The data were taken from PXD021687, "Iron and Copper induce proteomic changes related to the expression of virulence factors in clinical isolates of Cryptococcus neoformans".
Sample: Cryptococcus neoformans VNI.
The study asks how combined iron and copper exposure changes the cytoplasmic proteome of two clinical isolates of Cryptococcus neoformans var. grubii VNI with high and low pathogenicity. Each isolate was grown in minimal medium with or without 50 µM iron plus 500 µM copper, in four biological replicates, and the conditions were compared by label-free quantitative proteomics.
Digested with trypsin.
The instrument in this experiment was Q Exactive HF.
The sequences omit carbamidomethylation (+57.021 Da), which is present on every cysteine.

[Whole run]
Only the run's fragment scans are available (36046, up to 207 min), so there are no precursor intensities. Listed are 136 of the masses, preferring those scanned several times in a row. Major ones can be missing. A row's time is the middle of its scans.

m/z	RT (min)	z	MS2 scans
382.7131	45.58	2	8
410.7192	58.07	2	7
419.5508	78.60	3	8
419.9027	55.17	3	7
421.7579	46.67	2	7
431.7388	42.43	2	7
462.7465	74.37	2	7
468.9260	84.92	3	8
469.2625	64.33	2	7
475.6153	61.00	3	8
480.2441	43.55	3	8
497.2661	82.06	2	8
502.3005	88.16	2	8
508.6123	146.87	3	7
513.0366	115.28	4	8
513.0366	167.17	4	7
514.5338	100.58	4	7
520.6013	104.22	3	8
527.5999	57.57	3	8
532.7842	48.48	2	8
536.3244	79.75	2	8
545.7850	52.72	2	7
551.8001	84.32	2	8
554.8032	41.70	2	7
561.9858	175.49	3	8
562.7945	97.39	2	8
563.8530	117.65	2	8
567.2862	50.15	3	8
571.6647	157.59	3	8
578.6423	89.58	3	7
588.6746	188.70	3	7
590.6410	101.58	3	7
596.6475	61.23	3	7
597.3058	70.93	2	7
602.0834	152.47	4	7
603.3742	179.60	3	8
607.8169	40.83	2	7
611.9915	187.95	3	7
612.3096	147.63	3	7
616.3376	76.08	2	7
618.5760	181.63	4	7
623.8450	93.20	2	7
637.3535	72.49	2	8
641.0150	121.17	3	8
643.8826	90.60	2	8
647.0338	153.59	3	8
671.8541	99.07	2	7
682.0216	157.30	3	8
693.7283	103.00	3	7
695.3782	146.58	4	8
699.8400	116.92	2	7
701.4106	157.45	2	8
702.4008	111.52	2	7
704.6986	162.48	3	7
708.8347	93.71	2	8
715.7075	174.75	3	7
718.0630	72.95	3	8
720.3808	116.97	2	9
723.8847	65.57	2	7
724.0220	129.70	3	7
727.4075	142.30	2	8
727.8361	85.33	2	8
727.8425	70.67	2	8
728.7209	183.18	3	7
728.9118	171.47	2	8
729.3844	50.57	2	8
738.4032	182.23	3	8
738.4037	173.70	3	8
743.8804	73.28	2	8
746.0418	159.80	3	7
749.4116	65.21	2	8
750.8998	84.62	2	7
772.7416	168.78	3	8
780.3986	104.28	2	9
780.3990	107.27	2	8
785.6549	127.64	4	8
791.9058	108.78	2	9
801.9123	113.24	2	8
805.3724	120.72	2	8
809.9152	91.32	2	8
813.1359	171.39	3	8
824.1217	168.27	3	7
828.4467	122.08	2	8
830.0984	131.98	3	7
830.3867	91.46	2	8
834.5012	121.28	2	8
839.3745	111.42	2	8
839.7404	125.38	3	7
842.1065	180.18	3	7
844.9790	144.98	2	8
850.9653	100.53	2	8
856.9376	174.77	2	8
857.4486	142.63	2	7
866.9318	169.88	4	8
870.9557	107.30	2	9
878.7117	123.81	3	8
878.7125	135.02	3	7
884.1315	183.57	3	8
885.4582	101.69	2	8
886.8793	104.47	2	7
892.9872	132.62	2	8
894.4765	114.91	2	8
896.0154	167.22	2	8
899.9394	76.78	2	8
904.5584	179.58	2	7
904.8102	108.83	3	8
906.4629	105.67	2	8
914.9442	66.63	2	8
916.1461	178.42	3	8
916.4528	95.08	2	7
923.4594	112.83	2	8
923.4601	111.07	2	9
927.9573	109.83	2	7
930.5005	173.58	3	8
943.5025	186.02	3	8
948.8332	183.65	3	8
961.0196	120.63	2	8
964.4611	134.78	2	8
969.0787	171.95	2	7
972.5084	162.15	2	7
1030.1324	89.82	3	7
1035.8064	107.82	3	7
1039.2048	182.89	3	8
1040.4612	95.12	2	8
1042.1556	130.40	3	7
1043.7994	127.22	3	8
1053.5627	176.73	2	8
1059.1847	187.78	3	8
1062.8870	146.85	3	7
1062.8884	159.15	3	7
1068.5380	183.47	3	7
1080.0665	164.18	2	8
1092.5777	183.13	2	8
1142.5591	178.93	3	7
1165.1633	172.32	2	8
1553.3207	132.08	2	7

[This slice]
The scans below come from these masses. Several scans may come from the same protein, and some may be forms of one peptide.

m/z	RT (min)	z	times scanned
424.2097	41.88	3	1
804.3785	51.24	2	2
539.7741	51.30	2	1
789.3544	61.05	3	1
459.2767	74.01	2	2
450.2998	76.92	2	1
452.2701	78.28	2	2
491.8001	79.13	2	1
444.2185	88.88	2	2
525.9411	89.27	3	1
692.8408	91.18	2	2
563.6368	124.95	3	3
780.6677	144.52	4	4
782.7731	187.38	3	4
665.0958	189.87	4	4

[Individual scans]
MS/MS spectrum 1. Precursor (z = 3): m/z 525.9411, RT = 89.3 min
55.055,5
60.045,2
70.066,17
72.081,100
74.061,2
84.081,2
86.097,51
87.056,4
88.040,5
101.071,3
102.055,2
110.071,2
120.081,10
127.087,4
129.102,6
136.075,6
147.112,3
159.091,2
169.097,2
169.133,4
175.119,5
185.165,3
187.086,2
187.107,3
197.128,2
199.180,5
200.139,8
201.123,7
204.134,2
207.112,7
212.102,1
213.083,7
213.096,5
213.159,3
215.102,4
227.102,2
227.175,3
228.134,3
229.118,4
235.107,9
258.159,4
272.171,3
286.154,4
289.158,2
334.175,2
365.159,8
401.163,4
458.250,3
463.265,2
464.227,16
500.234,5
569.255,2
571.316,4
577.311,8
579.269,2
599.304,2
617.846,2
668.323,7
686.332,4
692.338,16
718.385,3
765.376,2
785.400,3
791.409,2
Interpreted peaks: -
Sequence: no confident match

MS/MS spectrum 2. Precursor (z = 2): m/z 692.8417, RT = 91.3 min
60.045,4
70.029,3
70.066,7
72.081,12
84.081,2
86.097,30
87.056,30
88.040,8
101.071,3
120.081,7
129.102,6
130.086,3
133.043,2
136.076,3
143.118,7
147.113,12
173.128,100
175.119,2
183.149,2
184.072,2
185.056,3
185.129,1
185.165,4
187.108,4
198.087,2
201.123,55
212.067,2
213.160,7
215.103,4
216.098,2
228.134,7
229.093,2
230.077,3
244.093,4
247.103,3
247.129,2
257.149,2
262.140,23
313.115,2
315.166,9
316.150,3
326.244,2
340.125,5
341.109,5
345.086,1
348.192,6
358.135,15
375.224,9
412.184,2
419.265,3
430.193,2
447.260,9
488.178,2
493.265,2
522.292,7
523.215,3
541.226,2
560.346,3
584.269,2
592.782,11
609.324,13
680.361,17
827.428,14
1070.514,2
Interpreted peaks: -
Sequence: none found

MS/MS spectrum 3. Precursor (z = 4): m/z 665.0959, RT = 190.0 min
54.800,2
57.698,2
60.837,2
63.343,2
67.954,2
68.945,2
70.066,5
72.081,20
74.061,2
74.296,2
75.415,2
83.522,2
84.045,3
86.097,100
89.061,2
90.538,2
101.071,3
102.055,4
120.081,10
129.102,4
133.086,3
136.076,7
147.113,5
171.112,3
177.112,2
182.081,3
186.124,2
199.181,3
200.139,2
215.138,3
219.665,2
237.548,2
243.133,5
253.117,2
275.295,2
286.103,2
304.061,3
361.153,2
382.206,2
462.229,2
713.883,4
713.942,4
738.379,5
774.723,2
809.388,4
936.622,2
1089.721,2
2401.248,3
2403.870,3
Interpreted peaks: -
Sequence: unassigned

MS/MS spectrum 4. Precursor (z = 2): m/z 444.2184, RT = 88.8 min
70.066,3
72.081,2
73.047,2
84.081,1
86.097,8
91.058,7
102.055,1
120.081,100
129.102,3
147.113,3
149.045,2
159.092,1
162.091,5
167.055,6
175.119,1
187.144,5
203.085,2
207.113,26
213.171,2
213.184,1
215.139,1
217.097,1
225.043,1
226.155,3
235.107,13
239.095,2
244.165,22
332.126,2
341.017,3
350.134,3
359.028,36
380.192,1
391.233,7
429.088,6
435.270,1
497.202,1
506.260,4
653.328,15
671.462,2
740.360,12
Interpreted peaks: -
Sequence: unknown

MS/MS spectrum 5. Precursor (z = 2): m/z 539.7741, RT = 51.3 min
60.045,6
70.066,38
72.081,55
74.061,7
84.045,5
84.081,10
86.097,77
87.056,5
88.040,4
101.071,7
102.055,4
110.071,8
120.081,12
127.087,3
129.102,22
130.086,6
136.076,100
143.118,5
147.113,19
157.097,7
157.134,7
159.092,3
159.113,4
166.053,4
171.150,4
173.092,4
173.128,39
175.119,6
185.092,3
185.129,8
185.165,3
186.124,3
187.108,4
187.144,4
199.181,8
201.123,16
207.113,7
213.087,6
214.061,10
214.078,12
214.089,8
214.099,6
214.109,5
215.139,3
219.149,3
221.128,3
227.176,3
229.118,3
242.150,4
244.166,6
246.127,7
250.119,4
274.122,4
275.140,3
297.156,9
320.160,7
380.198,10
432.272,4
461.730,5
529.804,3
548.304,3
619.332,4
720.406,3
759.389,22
Interpreted peaks: {"147.113": "y1+", "759.389": "y7+", "380.198": "y7++", "461.730": "y8++", "157.097": "b2+", "320.160": "b3+", "130.086": "y1-NH3+", "201.123": "y2-NH3+", "129.102": "a2+", "173.092": "internal TA", "185.092": "internal PD-CO", "213.087": "internal PD", "229.118": "internal DI", "70.066": "imm P", "72.081": "imm V", "74.061": "imm T", "84.081": "imm K-NH3", "86.097": "imm L/I", "88.040": "imm D", "136.076": "imm Y"}
Sequence: VGYPDIDTAK
Est. probability: 90%
Protein: NmrA-like domain-containing protein (CNAG_04934, J9VR54)

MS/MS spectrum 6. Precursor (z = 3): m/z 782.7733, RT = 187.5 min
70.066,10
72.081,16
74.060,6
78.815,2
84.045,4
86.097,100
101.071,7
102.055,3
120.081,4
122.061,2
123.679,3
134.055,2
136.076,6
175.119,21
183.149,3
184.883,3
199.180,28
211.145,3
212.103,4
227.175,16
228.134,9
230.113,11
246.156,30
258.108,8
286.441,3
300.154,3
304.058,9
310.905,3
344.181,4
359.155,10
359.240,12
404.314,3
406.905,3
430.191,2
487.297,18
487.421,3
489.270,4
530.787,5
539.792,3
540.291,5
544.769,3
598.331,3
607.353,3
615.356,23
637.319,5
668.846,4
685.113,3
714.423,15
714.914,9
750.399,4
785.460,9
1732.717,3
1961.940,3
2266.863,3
Interpreted peaks: {"175.119": "y1+", "246.156": "y2+", "359.240": "y3+", "487.297": "y4+", "615.356": "y5+", "714.423": "y6+", "785.460": "y7+", "227.175": "b2+", "750.399": "b7+", "598.331": "y5-NH3+", "199.180": "a2+", "183.149": "internal LP-CO", "211.145": "internal LP", "212.103": "internal TQ-H2O", "228.134": "internal LN", "230.113": "internal TQ", "258.108": "internal QE", "300.154": "internal EAV", "359.155": "internal TQE", "430.191": "internal TQEA", "637.319": "internal PPEEAI", "70.066": "imm P", "72.081": "imm V", "74.060": "imm T", "84.045": "imm E-H2O", "86.097": "imm L/I", "101.071": "imm Q", "102.055": "imm E"}
Sequence: LLPPEEAILNITQEAVQQLAR
Est. probability: 90%
Protein: Core domain-containing protein (CNAG_00491, J9VE84)

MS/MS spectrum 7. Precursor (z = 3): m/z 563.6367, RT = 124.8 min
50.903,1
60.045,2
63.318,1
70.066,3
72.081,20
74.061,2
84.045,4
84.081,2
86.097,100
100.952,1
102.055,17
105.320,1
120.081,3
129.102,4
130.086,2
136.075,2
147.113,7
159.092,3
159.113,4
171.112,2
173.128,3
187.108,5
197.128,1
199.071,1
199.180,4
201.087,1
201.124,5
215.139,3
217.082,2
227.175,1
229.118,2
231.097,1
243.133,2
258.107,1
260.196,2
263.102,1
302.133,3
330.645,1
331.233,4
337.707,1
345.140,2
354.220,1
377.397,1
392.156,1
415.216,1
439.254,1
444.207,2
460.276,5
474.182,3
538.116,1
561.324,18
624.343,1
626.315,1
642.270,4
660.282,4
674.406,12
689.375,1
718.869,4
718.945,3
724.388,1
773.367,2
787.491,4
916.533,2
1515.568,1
Interpreted peaks: -
Sequence: no confident match

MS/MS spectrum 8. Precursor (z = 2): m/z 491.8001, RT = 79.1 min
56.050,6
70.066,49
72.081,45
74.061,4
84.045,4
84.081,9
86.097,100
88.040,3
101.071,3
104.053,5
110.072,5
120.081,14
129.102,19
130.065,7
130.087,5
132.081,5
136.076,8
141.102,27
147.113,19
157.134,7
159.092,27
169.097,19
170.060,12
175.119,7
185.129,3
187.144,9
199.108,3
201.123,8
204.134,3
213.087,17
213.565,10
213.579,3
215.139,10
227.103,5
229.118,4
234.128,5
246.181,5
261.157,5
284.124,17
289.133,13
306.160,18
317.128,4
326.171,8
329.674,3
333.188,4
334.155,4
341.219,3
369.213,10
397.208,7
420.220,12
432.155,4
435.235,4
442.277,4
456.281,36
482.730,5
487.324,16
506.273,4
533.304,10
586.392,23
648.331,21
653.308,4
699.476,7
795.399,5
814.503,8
Interpreted peaks: {"147.113": "y1+", "246.181": "y2+", "487.324": "y5+", "586.392": "y6+", "699.476": "y7+", "814.503": "y8+", "456.281": "y9++", "169.097": "b2+", "284.124": "b3+", "397.208": "b4+", "129.102": "y1-H2O+", "130.087": "y1-NH3+", "141.102": "a2+", "369.213": "a4+", "157.134": "internal AL-CO", "185.129": "internal AL", "201.123": "internal DI-CO", "213.087": "internal PD", "229.118": "internal DI", "326.171": "internal PDI", "341.219": "internal IVGA", "70.066": "imm P", "72.081": "imm V", "84.081": "imm K-NH3", "86.097": "imm L/I", "88.040": "imm D"}
Sequence: APDIVGALVK
Est. probability: 99%
Protein: Phosphopantothenoylcysteine decarboxylase (CNAG_07348, J9VGI2)

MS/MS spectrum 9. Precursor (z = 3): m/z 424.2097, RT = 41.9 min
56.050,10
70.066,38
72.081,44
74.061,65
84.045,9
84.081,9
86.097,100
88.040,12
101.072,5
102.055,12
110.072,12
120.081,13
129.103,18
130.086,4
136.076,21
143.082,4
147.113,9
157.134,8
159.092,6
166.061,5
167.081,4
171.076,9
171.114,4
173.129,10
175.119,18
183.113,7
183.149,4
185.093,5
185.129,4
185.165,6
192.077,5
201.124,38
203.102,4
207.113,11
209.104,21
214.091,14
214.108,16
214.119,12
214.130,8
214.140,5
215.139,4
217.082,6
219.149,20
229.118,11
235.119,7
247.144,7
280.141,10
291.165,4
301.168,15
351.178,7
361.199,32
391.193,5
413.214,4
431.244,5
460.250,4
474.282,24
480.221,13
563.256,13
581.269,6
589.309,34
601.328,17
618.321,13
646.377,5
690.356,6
Interpreted peaks: {"175.119": "y1+", "361.199": "y2+", "474.282": "y3+", "589.309": "y4+", "690.356": "y5+", "209.104": "b2+", "280.141": "b3+", "351.178": "b4+", "480.221": "b5+", "581.269": "b6+", "563.256": "b6-H2O+", "74.061": "imm T", "84.045": "imm E-H2O", "86.097": "imm L/I", "88.040": "imm D", "102.055": "imm E", "110.072": "imm H", "159.092": "imm W"}
Sequence: AHAAETTDLWR
Est. probability: 99%
Protein: Cytochrome c oxidase subunit 13, mitochondrial (CNAG_02938, J9VMC4)

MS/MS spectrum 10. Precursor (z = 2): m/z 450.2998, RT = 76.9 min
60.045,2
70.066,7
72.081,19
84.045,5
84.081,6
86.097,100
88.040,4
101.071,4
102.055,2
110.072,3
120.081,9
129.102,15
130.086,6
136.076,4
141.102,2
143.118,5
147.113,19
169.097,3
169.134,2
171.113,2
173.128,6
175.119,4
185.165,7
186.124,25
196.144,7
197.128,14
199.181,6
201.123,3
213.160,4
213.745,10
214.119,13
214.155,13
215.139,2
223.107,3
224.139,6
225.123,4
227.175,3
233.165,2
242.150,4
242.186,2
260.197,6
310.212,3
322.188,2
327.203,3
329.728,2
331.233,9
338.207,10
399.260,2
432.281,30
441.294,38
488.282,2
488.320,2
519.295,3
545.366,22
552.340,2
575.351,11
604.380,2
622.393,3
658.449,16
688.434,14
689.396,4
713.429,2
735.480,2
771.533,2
Interpreted peaks: {"147.113": "y1+", "260.197": "y2+", "331.233": "y3+", "432.281": "y4+", "545.366": "y5+", "658.449": "y6+", "329.728": "y6++", "771.533": "y7+", "242.150": "b2+", "129.102": "y1-H2O+", "130.086": "y1-NH3+", "242.186": "y2-H2O+", "224.139": "b2-H2O+", "225.123": "b2-NH3+", "338.207": "b3-NH3+", "552.340": "b5-NH3+", "622.393": "b6-H2O+", "735.480": "b7-H2O+", "101.071": "a1+", "214.155": "a2+", "441.294": "precursor-H2O++", "197.128": "internal LT-H2O", "199.181": "internal LL-CO", "215.139": "internal LT", "227.175": "internal LL", "399.260": "internal LLTA", "84.045": "imm Q-NH3", "84.081": "imm K-NH3", "86.097": "imm L/I"}
Sequence: QLLLTALK
Est. probability: 99%
Protein: NmrA-like domain-containing protein (CNAG_04934, J9VR54)
Further peaks fit a co-eluting peptide: NVISLLSR, charge 2, m/z 451.28; its peaks: y1+ 175.119, b2+ 214.119, b3+ 327.203, y4+ 488.320, y5+ 575.351, y6+ 688.434

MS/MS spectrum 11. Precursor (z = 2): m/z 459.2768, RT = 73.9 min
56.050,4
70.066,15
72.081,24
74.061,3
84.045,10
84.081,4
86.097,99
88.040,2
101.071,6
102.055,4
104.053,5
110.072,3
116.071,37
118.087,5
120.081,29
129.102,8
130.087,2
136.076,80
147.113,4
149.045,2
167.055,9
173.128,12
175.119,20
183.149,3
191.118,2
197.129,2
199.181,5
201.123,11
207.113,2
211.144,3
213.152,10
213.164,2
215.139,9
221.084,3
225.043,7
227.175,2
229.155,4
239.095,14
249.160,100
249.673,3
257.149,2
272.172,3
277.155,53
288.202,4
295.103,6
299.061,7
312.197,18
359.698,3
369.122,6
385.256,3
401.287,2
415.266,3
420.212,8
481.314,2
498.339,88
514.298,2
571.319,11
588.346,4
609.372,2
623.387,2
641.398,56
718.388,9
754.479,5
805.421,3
Interpreted peaks: -
Sequence: no peptide assigned
A peptide near this m/z would explain some peaks: LSFGELPR, charge 2, m/z 459.76; its peaks: y1+ 175.119, b2+ 201.123, y2+ 272.172, y3+ 385.256, y4+ 514.298, y5+ 571.319, y6+ 718.388, y7+ 805.421

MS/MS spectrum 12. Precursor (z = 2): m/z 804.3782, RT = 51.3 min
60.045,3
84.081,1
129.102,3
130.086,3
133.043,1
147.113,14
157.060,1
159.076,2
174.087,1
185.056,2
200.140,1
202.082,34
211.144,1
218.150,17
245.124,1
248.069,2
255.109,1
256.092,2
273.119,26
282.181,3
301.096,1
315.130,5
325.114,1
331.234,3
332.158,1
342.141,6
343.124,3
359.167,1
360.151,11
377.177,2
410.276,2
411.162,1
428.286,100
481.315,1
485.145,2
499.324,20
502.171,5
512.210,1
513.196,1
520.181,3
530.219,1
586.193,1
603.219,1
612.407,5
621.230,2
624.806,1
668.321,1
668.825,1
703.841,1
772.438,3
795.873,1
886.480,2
Interpreted peaks: {"147.113": "y1+", "624.806": "y10++", "668.321": "y11++", "703.841": "y12++", "202.082": "b2+", "273.119": "b3+", "360.151": "b4+", "129.102": "y1-H2O+", "130.086": "y1-NH3+", "185.056": "b2-NH3+", "255.109": "b3-H2O+", "256.092": "b3-NH3+", "342.141": "b4-H2O+", "343.124": "b4-NH3+", "60.045": "a1+", "174.087": "a2+", "245.124": "a3+", "332.158": "a4+", "84.081": "imm K-NH3", "668.825": "y11++ isotope"}
Sequence: SNASDDGFKTM[+15.9949]KYK
Est. probability: 25%
Protein: PH and SEC7 domain-containing protein (CNAG_01408, J9VSN1), if the peptide is right

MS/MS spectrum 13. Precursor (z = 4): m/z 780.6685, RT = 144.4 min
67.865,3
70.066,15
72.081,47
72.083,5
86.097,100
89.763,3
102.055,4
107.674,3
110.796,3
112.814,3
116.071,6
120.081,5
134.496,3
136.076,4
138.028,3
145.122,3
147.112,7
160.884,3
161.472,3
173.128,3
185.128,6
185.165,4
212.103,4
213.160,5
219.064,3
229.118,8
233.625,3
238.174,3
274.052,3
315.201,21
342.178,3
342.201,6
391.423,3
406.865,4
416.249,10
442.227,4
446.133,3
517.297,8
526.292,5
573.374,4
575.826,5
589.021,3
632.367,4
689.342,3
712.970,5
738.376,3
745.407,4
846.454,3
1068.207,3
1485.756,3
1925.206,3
Interpreted peaks: -
Sequence: not identified

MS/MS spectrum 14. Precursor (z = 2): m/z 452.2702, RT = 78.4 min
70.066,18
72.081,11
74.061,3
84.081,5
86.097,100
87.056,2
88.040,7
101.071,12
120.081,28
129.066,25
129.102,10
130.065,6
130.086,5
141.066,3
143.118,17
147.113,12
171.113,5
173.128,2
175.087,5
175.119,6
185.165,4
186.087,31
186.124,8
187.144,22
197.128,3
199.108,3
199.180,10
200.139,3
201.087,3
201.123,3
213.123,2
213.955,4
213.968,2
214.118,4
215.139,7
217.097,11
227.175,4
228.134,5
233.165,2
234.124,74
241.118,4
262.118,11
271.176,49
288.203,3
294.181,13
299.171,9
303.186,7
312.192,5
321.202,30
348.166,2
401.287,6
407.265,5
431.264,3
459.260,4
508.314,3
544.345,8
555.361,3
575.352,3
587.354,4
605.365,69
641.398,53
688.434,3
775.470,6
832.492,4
Interpreted peaks: {"147.113": "y1+", "294.181": "y2+", "407.265": "y3+", "508.314": "y4+", "605.365": "y5+", "303.186": "y5++", "775.470": "y7+", "832.492": "y8+", "129.066": "b2+", "186.087": "b3+", "299.171": "b4+", "129.102": "y1-H2O+", "130.086": "y1-NH3+", "587.354": "y5-H2O+", "101.071": "a2+", "271.176": "a4+", "143.118": "internal GL-CO", "171.113": "internal GL", "187.144": "internal TL-CO", "197.128": "internal TL-H2O", "199.108": "internal PT", "215.139": "internal TL", "228.134": "internal GGL", "312.192": "internal LPT", "459.260": "internal PTLF", "70.066": "imm P", "74.061": "imm T", "84.081": "imm K-NH3", "86.097": "imm L/I", "120.081": "imm F"}
Sequence: AGGLPTLFK
Est. probability: 99%
Protein: Metallo-beta-lactamase domain-containing protein (CNAG_04789, J9VSL9)

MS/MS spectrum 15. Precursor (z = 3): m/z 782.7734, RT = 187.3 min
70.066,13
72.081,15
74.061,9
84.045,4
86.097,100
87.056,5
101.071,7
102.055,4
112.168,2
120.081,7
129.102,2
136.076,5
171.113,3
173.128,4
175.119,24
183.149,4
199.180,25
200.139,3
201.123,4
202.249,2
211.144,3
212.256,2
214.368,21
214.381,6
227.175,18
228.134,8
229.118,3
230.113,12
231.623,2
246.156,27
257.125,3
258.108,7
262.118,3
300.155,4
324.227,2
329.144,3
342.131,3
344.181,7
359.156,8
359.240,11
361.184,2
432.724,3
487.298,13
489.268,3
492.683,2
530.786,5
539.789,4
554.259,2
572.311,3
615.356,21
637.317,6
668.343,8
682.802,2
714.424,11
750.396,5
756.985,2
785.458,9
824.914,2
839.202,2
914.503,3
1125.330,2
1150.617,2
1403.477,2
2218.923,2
The same precursor as scan 6 and at about the same time. The peaks in common include scan 6's b7+, y1+, y2+, y3+, y4+, y5+, y6+ and y7+.
Interpreted peaks: {"175.119": "y1+", "246.156": "y2+", "359.240": "y3+", "487.298": "y4+", "615.356": "y5+", "714.424": "y6+", "785.458": "y7+", "914.503": "y8+", "572.311": "y10++", "227.175": "b2+", "324.227": "b3+", "750.396": "b7+", "199.180": "a2+", "171.113": "internal AV", "183.149": "internal LP-CO", "200.139": "internal LN-CO", "211.144": "internal LP", "228.134": "internal LN", "230.113": "internal TQ", "257.125": "internal QQ", "258.108": "internal QE", "300.155": "internal EAV", "329.144": "internal QEA", "359.156": "internal TQE", "637.317": "internal PPEEAI", "70.066": "imm P", "72.081": "imm V", "74.061": "imm T", "84.045": "imm E-H2O", "86.097": "imm L/I", "87.056": "imm N", "101.071": "imm Q", "102.055": "imm E"}
Sequence: LLPPEEAILNITQEAVQQLAR
Est. probability: 99%
Protein: Core domain-containing protein (CNAG_00491, J9VE84)

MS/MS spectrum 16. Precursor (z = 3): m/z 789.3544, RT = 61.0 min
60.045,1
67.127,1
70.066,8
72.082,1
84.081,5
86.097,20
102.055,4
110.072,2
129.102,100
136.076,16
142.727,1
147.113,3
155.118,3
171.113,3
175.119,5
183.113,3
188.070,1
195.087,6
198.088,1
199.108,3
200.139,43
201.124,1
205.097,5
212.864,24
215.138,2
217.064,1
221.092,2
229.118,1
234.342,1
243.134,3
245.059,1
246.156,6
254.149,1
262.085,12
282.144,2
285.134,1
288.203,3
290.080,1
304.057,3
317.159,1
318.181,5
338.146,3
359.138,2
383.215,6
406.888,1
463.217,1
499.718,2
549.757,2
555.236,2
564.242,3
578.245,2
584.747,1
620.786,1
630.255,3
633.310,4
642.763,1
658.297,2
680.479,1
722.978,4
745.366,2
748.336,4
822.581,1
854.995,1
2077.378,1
Interpreted peaks: {"175.119": "y1+", "246.156": "y2+", "383.215": "y3+", "633.310": "y5+", "317.159": "y5++", "748.336": "y6+", "499.718": "y8++", "564.242": "y9++", "620.786": "y10++", "722.978": "y18+++", "200.139": "b2+", "183.113": "b2-NH3+", "463.217": "internal PTTY", "578.245": "internal PTTYD", "60.045": "imm S", "70.066": "imm P", "84.081": "imm K-NH3", "86.097": "imm L/I", "102.055": "imm E", "110.072": "imm H", "136.076": "imm Y"}
Sequence: AKPTTYDEGYLESYDSYHAR
Est. probability: 90%
Protein: Uncharacterized protein (CNAG_01562, J9VTI4)

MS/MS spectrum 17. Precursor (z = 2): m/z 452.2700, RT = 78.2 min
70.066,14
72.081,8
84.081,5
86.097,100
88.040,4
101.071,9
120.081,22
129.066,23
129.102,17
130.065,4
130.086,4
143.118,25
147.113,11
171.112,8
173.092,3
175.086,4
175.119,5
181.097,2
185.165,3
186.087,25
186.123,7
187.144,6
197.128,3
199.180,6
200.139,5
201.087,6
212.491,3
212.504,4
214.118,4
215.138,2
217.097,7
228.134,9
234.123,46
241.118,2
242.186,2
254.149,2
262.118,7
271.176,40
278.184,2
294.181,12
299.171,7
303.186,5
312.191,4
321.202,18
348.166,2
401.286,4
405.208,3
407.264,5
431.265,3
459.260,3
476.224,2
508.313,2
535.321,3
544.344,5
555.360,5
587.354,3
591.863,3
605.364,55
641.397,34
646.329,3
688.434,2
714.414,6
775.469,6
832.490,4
Same precursor as scan 14 and at about the same time. Recurring here: that scan's y1+, y2+, y3+, y4+, y5+, y5++, y7+ and y8+.
Interpreted peaks: {"147.113": "y1+", "294.181": "y2+", "407.264": "y3+", "508.313": "y4+", "605.364": "y5+", "303.186": "y5++", "775.469": "y7+", "832.490": "y8+", "129.066": "b2+", "186.087": "b3+", "299.171": "b4+", "129.102": "y1-H2O+", "130.086": "y1-NH3+", "587.354": "y5-H2O+", "101.071": "a2+", "271.176": "a4+", "143.118": "internal GL-CO", "171.112": "internal GL", "187.144": "internal TL-CO", "197.128": "internal TL-H2O", "215.138": "internal TL", "228.134": "internal GGL", "312.191": "internal LPT", "459.260": "internal PTLF", "70.066": "imm P", "84.081": "imm K-NH3", "86.097": "imm L/I", "120.081": "imm F"}
Sequence: AGGLPTLFK
Est. probability: 99%
Protein: Metallo-beta-lactamase domain-containing protein (CNAG_04789, J9VSL9)

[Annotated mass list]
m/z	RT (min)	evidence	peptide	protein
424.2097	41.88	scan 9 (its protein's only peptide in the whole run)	AHAAETTDLWR	Cytochrome c oxidase subunit 13, mitochondrial (J9VMC4) (rests on one peptide)
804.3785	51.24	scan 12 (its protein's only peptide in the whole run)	SNASDDGFKTM[+15.9949]KYK (only a guess)	PH and SEC7 domain-containing protein (J9VSN1), if the peptide is right (rests on one peptide)
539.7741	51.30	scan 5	VGYPDIDTAK	NmrA-like domain-containing protein (J9VR54)
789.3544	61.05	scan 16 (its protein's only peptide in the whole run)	AKPTTYDEGYLESYDSYHAR	Uncharacterized protein (J9VTI4) (rests on one peptide)
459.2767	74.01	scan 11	unlabelled	-
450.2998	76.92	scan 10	QLLLTALK	NmrA-like domain-containing protein (J9VR54)
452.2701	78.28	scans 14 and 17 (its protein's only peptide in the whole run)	AGGLPTLFK	Metallo-beta-lactamase domain-containing protein (J9VSL9) (rests on one peptide)
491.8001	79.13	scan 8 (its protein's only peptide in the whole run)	APDIVGALVK	Phosphopantothenoylcysteine decarboxylase (J9VGI2) (rests on one peptide)
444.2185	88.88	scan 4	unlabelled	-
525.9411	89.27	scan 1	unlabelled	-
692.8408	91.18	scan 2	unlabelled	-
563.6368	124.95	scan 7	unlabelled	-
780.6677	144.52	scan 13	unlabelled	-
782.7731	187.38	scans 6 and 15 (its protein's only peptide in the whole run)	LLPPEEAILNITQEAVQQLAR	Core domain-containing protein (J9VE84) (rests on one peptide)
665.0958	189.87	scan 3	unlabelled	-

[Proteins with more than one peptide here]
- Scans 5 and 10: 2 peptides of NmrA-like domain-containing protein (CNAG_04934, J9VR54). These scans cover residues 64-71 and 260-269 of its 288 residues.